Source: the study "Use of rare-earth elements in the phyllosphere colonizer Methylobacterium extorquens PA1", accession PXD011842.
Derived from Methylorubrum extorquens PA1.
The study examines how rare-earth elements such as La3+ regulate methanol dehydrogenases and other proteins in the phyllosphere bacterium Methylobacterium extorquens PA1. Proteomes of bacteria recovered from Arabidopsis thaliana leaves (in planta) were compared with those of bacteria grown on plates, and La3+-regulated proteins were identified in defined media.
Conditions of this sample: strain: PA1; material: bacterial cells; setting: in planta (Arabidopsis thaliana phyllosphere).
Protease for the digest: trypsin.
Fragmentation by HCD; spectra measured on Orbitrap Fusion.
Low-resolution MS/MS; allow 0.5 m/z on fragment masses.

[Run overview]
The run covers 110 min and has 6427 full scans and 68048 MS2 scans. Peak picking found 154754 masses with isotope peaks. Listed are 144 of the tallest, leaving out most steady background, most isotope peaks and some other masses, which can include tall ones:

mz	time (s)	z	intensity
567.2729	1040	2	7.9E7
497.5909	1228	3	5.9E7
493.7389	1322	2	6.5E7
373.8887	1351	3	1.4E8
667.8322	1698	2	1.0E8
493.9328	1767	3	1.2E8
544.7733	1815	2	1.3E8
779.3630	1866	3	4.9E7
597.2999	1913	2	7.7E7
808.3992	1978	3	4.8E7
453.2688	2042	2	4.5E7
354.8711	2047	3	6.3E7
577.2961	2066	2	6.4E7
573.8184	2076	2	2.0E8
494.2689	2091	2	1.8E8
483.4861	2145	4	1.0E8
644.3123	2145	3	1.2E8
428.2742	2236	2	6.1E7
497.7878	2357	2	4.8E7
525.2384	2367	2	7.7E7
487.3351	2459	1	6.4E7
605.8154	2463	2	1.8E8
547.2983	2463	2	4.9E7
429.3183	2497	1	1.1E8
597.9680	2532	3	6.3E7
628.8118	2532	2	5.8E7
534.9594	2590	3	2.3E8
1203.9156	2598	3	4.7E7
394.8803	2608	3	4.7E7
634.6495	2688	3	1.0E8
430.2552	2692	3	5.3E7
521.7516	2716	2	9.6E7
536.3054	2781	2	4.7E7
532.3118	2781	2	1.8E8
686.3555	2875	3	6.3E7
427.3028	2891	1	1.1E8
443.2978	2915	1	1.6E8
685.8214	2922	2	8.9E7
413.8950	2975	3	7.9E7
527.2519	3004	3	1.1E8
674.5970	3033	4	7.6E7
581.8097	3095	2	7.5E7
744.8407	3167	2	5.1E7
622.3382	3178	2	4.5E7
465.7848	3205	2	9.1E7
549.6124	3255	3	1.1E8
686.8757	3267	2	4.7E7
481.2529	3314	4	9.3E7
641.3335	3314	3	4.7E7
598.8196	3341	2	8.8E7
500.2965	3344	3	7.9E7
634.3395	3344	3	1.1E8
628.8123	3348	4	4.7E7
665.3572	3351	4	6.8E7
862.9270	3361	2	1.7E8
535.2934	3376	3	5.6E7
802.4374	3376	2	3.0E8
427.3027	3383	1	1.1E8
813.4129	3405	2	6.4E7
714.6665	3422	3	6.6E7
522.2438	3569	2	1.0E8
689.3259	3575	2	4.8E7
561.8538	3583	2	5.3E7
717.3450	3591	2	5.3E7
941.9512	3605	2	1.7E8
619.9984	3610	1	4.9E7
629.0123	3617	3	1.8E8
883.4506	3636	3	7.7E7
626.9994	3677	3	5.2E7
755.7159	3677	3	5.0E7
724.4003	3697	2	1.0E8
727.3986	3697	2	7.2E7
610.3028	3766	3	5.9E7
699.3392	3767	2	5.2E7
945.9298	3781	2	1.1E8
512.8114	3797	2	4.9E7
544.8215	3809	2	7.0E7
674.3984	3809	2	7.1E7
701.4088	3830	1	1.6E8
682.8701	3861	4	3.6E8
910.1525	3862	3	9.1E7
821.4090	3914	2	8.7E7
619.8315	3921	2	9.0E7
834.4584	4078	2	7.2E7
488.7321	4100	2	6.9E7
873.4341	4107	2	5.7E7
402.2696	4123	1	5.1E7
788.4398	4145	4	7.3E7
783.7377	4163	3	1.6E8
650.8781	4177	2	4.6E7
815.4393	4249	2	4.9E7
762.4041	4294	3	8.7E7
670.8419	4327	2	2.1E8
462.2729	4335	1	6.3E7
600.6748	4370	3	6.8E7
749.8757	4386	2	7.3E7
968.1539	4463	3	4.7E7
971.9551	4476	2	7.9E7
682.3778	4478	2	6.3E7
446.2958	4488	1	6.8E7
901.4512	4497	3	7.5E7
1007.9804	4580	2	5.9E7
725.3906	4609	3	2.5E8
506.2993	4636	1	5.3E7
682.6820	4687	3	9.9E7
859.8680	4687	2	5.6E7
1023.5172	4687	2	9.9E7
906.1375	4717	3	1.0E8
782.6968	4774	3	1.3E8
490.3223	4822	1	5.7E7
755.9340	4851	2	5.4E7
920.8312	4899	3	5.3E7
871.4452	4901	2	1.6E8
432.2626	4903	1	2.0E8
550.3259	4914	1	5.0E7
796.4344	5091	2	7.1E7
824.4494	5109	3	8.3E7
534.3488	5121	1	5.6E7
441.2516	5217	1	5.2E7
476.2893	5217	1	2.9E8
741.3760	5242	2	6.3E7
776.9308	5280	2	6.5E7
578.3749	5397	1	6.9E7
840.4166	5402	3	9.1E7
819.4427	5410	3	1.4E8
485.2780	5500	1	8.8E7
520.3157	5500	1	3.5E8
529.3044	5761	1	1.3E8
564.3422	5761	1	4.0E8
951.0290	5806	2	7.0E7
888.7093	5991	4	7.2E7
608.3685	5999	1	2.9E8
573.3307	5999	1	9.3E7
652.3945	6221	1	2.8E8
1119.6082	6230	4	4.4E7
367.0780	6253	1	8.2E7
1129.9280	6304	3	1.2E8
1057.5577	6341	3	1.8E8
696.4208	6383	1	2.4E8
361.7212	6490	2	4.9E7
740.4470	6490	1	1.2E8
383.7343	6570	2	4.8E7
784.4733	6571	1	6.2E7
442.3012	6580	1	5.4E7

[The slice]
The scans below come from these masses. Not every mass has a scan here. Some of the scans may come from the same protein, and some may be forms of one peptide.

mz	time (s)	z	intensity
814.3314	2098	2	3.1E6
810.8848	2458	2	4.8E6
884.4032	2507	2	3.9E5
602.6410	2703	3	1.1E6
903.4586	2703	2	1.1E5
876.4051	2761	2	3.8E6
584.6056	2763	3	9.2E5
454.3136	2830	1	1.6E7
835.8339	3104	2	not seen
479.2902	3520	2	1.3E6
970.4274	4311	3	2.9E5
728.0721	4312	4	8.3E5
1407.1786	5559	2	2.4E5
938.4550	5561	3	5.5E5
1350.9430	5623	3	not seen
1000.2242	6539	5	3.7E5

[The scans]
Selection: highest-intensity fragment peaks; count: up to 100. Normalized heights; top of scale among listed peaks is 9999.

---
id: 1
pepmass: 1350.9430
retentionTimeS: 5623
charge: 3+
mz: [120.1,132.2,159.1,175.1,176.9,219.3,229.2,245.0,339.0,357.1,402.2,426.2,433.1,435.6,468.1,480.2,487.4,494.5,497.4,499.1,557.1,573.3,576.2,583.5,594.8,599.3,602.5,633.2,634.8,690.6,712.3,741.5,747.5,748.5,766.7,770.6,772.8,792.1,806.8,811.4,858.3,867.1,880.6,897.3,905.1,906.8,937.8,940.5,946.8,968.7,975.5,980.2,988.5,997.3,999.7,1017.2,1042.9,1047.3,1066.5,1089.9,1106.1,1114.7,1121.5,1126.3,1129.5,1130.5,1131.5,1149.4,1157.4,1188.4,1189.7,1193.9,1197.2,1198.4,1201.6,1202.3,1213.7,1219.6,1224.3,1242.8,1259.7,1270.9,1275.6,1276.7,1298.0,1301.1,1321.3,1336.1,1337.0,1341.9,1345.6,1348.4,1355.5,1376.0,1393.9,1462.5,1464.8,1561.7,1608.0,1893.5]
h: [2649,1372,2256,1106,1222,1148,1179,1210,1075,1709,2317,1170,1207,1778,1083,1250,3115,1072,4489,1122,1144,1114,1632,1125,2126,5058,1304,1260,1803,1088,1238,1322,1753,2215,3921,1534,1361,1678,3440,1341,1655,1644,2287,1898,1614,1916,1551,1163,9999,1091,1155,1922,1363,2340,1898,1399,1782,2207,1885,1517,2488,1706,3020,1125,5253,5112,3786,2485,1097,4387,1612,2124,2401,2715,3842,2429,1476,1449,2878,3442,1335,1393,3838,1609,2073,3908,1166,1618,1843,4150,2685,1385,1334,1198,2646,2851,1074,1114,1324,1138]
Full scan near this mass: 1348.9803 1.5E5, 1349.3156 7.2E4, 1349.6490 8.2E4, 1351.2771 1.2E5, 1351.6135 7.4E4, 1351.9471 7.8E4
Leading candidate: FVTGAYDEEFGVKDVTWLTPTGTEMSPENWNDGNSR isolated at M+1 (possible, 50%) or other (possible, 50%)
Peak annotations:
175.1 → y1
433.1 → y4
1188.4 → y10
594.8 → y10^2
1275.6 → y11
946.8 → y17^2
997.3 → y18^2
1197.2 → y21^2
229.2 → b2-H2O
120.1 → imm(F)
159.1 → imm(W)
1276.7 → y11 iso1

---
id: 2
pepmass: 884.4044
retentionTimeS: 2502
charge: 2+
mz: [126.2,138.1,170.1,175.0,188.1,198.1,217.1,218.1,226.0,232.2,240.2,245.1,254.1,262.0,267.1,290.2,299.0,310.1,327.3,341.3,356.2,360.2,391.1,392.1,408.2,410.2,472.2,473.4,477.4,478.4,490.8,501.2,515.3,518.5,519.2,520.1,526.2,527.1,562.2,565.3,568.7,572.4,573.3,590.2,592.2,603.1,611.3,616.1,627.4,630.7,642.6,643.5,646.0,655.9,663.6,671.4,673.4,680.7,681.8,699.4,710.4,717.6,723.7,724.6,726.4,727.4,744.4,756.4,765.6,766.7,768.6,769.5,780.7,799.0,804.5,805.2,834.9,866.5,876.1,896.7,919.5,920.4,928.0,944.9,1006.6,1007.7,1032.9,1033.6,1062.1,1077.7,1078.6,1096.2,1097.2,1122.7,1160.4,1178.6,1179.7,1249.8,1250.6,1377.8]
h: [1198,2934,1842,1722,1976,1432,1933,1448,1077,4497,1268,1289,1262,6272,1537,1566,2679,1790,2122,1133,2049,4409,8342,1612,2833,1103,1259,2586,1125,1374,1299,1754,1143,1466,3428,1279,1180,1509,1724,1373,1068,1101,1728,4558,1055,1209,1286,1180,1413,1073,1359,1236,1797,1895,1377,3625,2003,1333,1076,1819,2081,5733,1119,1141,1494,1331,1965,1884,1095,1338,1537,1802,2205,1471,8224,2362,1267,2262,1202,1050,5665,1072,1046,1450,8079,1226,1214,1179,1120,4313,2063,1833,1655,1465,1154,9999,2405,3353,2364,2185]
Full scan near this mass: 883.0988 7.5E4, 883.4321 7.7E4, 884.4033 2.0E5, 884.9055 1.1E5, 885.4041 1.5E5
Leading candidate: M(+15.99)NEQATASDSPFIQGR (confident, 99%)
Peak annotations:
232.2 → y2
360.2 → y3
473.4 → y4
717.6 → y6
804.5 → y7
919.5 → y8
1006.6 → y9
1077.7 → y10
1178.6 → y11
1249.8 → y12
1377.8 → y13
262.0 → b2
391.1 → b3
519.2 → b4
590.2 → b5
245.1 → b2-NH3
501.2 → b4-H2O
573.3 → b5-NH3
673.4 → b6-H2O
744.4 → b7-H2O
392.1 → b3 iso1
520.1 → b4 iso1
920.4 → y8 iso1
1007.7 → y9 iso1
1078.6 → y10 iso1
1179.7 → y11 iso1

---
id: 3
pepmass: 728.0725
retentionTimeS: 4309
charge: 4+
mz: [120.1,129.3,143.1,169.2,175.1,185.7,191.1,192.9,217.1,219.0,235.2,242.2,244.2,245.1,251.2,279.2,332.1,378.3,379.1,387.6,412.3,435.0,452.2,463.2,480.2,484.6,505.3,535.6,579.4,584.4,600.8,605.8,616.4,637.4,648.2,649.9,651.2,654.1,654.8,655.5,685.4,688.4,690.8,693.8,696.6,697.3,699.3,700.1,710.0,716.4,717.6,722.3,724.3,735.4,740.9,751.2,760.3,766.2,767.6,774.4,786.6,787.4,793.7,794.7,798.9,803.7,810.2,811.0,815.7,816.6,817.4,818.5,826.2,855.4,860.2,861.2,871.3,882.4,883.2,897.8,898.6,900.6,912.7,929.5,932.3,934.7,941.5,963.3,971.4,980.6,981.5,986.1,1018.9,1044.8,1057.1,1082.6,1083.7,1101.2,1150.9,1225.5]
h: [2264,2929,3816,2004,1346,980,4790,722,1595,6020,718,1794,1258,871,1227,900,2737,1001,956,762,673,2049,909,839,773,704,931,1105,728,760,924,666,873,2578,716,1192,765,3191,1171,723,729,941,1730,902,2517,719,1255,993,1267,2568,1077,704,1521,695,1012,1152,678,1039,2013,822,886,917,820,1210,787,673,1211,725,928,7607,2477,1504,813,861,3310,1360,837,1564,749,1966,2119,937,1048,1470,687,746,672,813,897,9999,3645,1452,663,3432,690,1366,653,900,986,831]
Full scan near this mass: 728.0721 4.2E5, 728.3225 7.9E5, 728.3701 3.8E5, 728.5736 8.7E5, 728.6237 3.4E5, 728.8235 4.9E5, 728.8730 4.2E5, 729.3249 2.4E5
Leading candidate: SMLMFVLKPVENEDEDEEHSDMER (confident, 99%)
Peak annotations:
175.1 → y1
435.0 → y3
637.4 → y5
774.4 → y6
387.6 → y6^2
452.2 → y7^2
980.6 → y16^2
654.1 → y16^3
1044.8 → y17^2
1101.2 → y18^2
1150.9 → y19^2
767.6 → y19^3
816.6 → y20^3
860.2 → y21^3
941.5 → y23^3
219.0 → b2
332.1 → b3
463.2 → b4
191.1 → a2
882.4 → y14^2 or b15^2
120.1 → imm(F)

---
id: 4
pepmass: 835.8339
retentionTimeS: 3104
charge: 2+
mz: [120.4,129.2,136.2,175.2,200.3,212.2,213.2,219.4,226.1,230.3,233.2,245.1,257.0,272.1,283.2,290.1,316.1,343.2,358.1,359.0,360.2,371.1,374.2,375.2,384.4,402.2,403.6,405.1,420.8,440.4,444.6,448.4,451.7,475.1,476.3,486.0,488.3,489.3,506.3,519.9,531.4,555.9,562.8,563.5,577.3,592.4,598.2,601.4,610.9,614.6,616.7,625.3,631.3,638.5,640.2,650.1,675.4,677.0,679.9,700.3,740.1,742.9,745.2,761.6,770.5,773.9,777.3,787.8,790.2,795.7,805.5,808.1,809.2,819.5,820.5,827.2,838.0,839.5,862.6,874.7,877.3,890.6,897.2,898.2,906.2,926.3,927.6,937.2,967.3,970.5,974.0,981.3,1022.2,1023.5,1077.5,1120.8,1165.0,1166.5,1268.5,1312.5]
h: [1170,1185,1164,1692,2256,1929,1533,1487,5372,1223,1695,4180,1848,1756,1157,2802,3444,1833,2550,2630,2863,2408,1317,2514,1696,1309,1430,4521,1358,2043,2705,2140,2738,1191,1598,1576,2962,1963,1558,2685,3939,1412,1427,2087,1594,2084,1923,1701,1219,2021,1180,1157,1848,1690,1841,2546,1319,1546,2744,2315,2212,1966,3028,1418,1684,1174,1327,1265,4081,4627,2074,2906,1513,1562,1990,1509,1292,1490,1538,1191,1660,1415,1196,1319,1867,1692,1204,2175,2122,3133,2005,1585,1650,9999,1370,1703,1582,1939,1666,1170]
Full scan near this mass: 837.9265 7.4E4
Leading candidate: (+43.01)-SIDEC(+57.02)PYAEGSEDR (probable, 90%)
Peak annotations:
175.2 → y1
290.1 → y2
506.3 → y4
926.3 → y8
1023.5 → y9
592.4 → y10^2
1312.5 → y11
359.0 → b3
745.2 → b6
272.1 → y2-H2O
226.1 → b2-H2O
136.2 → imm(Y)

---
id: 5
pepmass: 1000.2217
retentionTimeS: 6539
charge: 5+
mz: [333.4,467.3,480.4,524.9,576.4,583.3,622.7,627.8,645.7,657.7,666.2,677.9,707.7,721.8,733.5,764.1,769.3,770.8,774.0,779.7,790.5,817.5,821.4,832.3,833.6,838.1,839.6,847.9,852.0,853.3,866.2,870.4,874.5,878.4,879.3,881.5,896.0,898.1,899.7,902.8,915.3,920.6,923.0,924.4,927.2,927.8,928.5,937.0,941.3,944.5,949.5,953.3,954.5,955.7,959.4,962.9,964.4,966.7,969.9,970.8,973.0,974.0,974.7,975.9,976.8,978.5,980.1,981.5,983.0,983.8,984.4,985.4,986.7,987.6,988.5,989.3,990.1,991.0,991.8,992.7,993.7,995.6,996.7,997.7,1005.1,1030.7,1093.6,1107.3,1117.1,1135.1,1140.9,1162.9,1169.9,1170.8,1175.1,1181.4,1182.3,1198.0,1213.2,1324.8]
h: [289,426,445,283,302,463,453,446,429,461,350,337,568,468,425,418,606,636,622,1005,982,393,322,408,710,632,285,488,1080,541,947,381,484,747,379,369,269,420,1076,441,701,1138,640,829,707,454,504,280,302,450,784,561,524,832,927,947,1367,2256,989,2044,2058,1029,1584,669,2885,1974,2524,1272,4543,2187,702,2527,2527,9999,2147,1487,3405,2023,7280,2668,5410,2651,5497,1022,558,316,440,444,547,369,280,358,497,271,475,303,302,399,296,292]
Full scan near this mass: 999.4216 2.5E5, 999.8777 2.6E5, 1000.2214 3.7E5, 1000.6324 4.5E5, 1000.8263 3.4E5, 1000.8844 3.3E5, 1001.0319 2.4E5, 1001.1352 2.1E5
Leading candidate: no confident match

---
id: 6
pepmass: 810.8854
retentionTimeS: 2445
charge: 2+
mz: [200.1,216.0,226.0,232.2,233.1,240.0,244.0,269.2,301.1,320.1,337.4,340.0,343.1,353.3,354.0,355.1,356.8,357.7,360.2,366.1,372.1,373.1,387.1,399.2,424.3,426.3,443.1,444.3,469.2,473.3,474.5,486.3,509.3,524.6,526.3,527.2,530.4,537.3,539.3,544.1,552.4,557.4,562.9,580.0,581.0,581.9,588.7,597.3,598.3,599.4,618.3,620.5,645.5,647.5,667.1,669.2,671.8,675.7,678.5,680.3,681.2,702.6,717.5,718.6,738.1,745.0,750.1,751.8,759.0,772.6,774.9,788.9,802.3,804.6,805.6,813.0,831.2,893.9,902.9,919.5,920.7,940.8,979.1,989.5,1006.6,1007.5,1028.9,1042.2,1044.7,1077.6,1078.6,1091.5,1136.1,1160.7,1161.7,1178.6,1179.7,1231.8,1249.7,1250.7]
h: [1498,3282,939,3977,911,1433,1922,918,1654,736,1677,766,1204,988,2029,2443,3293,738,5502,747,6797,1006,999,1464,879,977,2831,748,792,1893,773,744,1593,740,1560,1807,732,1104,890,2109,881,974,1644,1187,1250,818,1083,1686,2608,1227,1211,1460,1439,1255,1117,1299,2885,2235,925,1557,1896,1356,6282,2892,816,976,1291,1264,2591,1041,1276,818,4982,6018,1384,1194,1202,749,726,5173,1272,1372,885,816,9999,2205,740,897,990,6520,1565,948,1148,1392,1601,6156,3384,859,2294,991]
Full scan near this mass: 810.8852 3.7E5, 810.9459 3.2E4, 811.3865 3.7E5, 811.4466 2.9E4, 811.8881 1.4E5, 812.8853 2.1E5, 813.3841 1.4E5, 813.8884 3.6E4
Against scan 2, this peptide measures about 147.04 Da lighter. Shared peaks include scan 2's y4, y6, y7, y8, y9, y10, y11 and y12. Shifted by that mass: that scan's b3 to 244.0 (b2 here), b4 to 372.1 (b3 here), b5 to 443.1 (b4 here).
Leading candidate: NEQATASDSPFIQGR (confident, 99%)
Peak annotations:
232.2 → y2
360.2 → y3
473.3 → y4
620.5 → y5
717.5 → y6
804.6 → y7
919.5 → y8
1006.6 → y9
1077.6 → y10
539.3 → y10^2
1178.6 → y11
1249.7 → y12
244.0 → b2
372.1 → b3
443.1 → b4
989.5 → y9-NH3
530.4 → y10-H2O^2
226.0 → b2-H2O
355.1 → b3-NH3
426.3 → b4-NH3
526.3 → b5-H2O
527.2 → b5-NH3
597.3 → b6-H2O
598.3 → b6-NH3
216.0 → a2
802.3 → parent-H2O^2
373.1 → b3 iso1
444.3 → b4 iso1
474.5 → y4 iso1
599.4 → b6-NH3 iso1
718.6 → y6 iso1
805.6 → y7 iso1
920.7 → y8 iso1
1007.5 → y9 iso1
1078.6 → y10 iso1
1179.7 → y11 iso1
1250.7 → y12 iso1

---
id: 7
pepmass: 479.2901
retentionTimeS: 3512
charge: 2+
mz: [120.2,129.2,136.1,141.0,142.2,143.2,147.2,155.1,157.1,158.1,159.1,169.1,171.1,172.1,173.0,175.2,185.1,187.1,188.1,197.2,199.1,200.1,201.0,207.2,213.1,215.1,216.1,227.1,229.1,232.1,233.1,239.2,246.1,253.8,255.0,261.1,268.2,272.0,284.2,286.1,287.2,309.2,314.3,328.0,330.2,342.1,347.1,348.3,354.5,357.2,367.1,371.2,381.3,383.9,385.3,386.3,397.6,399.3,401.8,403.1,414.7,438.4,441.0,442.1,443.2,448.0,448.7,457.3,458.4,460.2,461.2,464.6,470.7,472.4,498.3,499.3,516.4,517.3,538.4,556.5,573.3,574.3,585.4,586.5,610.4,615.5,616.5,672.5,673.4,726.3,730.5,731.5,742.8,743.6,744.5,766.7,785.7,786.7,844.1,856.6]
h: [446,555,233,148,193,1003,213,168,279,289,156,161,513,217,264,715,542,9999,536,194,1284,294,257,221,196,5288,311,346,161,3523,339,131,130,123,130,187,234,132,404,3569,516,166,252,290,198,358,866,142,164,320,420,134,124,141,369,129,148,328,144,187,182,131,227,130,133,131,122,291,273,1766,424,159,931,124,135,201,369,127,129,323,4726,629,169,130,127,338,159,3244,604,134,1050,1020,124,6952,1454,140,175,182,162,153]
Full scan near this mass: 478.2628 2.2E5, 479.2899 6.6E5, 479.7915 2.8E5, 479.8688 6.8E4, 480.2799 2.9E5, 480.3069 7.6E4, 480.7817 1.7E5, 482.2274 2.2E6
Leading candidate: TLAVLLDGR (confident, 99%)
Peak annotations:
175.2 → y1
232.1 → y2
347.1 → y3
460.2 → y4
573.3 → y5
672.5 → y6
743.6 → y7
215.1 → b2
286.1 → b3
385.3 → b4
157.1 → y1-H2O
158.1 → y1-NH3
268.2 → b3-H2O
367.1 → b4-H2O
187.1 → a2
357.2 → a4
386.3 → b4 iso1
461.2 → y4 iso1
574.3 → y5 iso1
673.4 → y6 iso1
744.5 → y7 iso1

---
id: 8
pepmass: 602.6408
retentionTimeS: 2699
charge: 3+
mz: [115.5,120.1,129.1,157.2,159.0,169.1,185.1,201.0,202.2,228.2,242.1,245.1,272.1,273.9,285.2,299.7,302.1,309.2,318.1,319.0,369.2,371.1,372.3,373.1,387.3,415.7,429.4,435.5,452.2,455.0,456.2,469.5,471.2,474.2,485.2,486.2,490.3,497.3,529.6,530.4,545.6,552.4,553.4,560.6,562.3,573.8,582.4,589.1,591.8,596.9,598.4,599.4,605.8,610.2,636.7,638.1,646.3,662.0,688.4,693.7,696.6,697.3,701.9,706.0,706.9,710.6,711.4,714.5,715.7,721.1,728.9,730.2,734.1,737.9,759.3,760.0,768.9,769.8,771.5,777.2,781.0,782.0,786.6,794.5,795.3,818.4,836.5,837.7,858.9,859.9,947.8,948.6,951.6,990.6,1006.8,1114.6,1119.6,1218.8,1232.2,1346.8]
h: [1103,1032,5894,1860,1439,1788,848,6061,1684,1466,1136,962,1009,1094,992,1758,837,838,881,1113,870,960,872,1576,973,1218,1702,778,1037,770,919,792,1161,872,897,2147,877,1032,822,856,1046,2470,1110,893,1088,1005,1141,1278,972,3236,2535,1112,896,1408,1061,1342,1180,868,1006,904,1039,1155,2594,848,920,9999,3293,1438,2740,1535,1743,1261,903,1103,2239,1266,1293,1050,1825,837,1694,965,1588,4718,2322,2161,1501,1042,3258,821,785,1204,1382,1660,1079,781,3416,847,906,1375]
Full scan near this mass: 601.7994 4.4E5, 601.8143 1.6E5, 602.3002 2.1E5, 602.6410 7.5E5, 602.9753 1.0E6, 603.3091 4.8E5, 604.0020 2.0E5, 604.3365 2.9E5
Leading candidate: LKGAVEPYFREEPAEA (confident, 99%)
Peak annotations:
948.6 → y8
469.5 → b5
858.9 → b8
646.3 → b11^2
710.6 → b12^2
759.3 → b13^2
794.5 → b14^2
859.9 → b8 iso1

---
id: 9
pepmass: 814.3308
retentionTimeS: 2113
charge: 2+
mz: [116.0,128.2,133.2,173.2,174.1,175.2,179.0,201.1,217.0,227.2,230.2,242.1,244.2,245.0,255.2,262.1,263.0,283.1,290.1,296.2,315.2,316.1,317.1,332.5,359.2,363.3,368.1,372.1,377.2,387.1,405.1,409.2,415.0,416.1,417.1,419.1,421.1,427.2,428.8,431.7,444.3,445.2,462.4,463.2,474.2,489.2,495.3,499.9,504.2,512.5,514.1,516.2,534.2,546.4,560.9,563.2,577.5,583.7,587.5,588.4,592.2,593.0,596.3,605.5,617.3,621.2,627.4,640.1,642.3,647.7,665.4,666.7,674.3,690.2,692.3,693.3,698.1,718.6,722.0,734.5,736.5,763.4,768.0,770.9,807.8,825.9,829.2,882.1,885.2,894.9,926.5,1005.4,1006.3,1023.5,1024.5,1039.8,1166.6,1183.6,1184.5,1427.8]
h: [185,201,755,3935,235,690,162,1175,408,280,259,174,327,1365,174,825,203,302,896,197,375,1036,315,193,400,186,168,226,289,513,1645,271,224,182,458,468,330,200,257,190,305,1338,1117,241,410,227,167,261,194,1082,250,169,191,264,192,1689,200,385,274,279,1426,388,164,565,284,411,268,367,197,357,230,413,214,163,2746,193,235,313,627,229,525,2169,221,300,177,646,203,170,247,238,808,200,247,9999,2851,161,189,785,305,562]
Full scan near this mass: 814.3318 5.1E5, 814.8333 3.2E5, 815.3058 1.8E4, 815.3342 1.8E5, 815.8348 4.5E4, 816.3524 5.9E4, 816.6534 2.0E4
Against scan 4, the neutral mass is about 43.01 Da lighter. The peaks in common include scan 4's y1, y2, y8, y9 and y10^2. Moved by the same mass: that scan's b3 to 316.1.
Leading candidate: SIDEC(+57.02)PYAEGSEDR (confident, 99%)
Peak annotations:
175.2 → y1
290.1 → y2
419.1 → y3
563.2 → y5
692.3 → y6
763.4 → y7
926.5 → y8
1023.5 → y9
512.5 → y9^2
1183.6 → y10
592.2 → y10^2
770.9 → y13^2
201.1 → b2
316.1 → b3
445.2 → b4
489.2 → y4-NH3
1005.4 → y9-H2O
427.2 → b4-H2O
173.2 → a2
417.1 → a4
693.3 → y6 iso1
1024.5 → y9 iso1
1184.5 → y10 iso1

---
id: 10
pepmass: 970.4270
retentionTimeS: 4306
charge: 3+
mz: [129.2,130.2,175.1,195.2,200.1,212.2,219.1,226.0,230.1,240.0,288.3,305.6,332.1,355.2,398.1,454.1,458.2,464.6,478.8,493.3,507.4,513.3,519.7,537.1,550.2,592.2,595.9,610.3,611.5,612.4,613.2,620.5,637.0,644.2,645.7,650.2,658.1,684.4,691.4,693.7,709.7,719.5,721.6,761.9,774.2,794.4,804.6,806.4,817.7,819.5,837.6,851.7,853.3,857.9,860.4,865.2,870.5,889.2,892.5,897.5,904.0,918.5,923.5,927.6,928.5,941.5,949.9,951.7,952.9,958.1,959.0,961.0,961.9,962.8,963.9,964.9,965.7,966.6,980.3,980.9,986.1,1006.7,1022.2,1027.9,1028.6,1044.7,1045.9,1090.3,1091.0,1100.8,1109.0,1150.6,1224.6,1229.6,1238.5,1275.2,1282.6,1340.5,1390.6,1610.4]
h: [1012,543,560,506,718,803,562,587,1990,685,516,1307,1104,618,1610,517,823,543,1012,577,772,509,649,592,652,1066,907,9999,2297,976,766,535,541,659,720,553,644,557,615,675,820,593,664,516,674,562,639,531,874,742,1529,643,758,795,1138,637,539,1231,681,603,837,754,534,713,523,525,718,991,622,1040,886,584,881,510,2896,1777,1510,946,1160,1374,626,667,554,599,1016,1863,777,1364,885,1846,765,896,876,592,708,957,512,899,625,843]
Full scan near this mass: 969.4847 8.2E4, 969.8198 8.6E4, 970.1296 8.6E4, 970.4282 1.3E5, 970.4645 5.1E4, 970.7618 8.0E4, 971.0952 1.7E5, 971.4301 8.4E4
The same neutral mass as scan 3, in a different charge state and at about the same time. The peaks in common include scan 3's b3, y1, y6, y16^2, y17^2, y18^2, y19^2 and y21^3.
Leading candidate: SMLMFVLKPVENEDEDEEHSDMER (confident, 99%)
Peak annotations:
175.1 → y1
550.2 → y4
774.2 → y6
980.3 → y16^2
1044.7 → y17^2
1100.8 → y18^2
1150.6 → y19^2
860.4 → y21^3
219.1 → b2
332.1 → b3
610.3 → b5
305.6 → b5^2
592.2 → b5-H2O
691.4 → b6-H2O
817.7 → y13^2 or b14^2
611.5 → b5 iso1

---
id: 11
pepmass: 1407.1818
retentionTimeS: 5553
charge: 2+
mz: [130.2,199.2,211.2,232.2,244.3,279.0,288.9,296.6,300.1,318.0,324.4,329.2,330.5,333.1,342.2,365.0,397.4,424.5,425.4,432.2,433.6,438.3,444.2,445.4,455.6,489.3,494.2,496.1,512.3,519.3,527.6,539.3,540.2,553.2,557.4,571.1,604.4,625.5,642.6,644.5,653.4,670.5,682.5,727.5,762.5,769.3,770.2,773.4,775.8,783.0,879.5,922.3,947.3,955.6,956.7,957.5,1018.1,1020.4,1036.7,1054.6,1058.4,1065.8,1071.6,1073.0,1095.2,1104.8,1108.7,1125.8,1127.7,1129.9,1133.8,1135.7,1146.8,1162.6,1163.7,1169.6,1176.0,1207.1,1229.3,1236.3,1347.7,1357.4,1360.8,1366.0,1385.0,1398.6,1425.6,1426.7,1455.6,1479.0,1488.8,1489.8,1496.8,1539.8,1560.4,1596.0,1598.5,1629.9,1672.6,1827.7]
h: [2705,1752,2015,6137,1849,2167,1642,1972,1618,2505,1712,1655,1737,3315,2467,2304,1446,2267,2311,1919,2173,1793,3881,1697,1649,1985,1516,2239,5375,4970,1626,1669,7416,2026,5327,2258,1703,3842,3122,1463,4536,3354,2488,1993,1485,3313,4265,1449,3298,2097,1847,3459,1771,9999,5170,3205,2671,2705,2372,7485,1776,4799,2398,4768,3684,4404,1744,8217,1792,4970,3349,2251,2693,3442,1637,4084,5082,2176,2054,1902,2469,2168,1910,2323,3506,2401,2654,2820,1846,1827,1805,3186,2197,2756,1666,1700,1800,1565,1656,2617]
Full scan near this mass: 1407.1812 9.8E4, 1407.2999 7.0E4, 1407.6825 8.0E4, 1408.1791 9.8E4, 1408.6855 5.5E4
Leading candidate: LLDTNLPDSQEVESFAVGESYSVTGR (confident, 99%)
Peak annotations:
232.2 → y2
333.1 → y3
432.2 → y4
519.3 → y5
682.5 → y6
769.3 → y7
955.6 → y9
1054.6 → y10
1125.8 → y11
1488.8 → y14
342.2 → b3
557.4 → b5
670.5 → b6
1108.7 → y11-NH3
324.4 → b3-H2O
425.4 → b4-H2O
539.3 → b5-H2O
653.4 → b6-NH3
199.2 → a2
1398.6 → parent-H2O^2
956.7 → y9 iso1

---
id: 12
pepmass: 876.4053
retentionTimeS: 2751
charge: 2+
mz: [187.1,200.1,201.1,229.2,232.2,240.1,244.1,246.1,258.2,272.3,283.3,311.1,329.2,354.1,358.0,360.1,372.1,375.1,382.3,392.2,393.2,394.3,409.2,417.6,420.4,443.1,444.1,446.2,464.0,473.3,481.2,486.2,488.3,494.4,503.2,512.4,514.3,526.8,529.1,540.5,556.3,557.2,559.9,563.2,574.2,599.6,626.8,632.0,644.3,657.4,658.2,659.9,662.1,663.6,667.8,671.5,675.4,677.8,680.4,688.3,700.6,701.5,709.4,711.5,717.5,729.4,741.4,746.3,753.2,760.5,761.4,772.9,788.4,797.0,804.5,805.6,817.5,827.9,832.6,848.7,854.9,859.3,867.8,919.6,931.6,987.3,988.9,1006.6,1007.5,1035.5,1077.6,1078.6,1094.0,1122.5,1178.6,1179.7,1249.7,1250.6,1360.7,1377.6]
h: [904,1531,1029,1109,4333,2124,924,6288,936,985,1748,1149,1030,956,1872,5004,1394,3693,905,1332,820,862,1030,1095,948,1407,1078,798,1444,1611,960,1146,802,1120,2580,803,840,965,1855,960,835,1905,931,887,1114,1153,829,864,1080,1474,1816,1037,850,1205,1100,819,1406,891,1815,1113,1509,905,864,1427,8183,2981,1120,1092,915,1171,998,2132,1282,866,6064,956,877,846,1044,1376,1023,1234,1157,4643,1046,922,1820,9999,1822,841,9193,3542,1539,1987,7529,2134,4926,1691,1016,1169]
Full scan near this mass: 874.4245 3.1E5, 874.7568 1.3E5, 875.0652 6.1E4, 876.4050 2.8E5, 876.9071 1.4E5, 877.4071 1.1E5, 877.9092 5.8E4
Against scan 2, this peptide measures about 16.00 Da lighter. Recurring here: that scan's y6, y7, y8, y9, y10, y11, y12 and y13. Moved by the same mass: scan 2's b2 to 246.1, b3 to 375.1, b4 to 503.2, b5 to 574.2.
Leading candidate: MNEQATASDSPFIQGR (confident, 99%)
Peak annotations:
232.2 → y2
360.1 → y3
473.3 → y4
717.5 → y6
804.5 → y7
919.6 → y8
1006.6 → y9
1077.6 → y10
1178.6 → y11
1249.7 → y12
1377.6 → y13
246.1 → b2
375.1 → b3
503.2 → b4
574.2 → b5
675.4 → b6
746.3 → b7
1035.5 → b10
1360.7 → y13-NH3
486.2 → b4-NH3
556.3 → b5-H2O
557.2 → b5-NH3
657.4 → b6-H2O
729.4 → b7-NH3
805.6 → y7 iso1
1007.5 → y9 iso1
1078.6 → y10 iso1
1179.7 → y11 iso1
1250.6 → y12 iso1

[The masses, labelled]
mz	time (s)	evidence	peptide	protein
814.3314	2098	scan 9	SIDEC(+57.02)PYAEGSEDR	Ribosome modulation factor (A0A2N9AKC0)
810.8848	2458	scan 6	NEQATASDSPFIQGR	Ribosome modulation factor (A0A2N9AKC0)
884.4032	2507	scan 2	M(+15.99)NEQATASDSPFIQGR	Ribosome modulation factor (A0A2N9AKC0)
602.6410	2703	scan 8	LKGAVEPYFREEPAEA	DUF3297 family protein (A0A1S1P7L2)
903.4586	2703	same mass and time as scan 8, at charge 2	LKGAVEPYFREEPAEA	DUF3297 family protein (A0A1S1P7L2)
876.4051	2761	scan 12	MNEQATASDSPFIQGR	Ribosome modulation factor (A0A2N9AKC0)
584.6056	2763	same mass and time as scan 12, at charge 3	MNEQATASDSPFIQGR	Ribosome modulation factor (A0A2N9AKC0)
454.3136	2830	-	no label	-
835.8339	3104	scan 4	(+43.01)-SIDEC(+57.02)PYAEGSEDR	Ribosome modulation factor (A0A2N9AKC0)
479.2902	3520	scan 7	TLAVLLDGR	glgX
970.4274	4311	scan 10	SMLMFVLKPVENEDEDEEHSDMER	glgX
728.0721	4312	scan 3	SMLMFVLKPVENEDEDEEHSDMER	glgX
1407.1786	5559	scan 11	LLDTNLPDSQEVESFAVGESYSVTGR	glgX
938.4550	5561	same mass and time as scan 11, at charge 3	LLDTNLPDSQEVESFAVGESYSVTGR	glgX
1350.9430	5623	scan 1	FVTGAYDEEFGVKDVTWLTPTGTEMSPENWNDGNSR isolated at M+1 (only a guess)	glgX, if the peptide is right
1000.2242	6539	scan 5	no label	-

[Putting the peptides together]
- Scans 2, 4, 6, 9 and 12: 3 peptides of Ribosome modulation factor (TK0001_1187, A0A2N9AKC0, Methylorubrum extorquens). These scans cover residues 29-44 and 52-65 of its 82 residues.
- Scans 3, 7, 10 and 11: 3 peptides of Glycogen debranching enzyme (glgX, A0A1S1P9I3, Methylorubrum extorquens). These scans cover residues 634-642 and 684-733 of its 758 residues. Scan 1 may belong here too.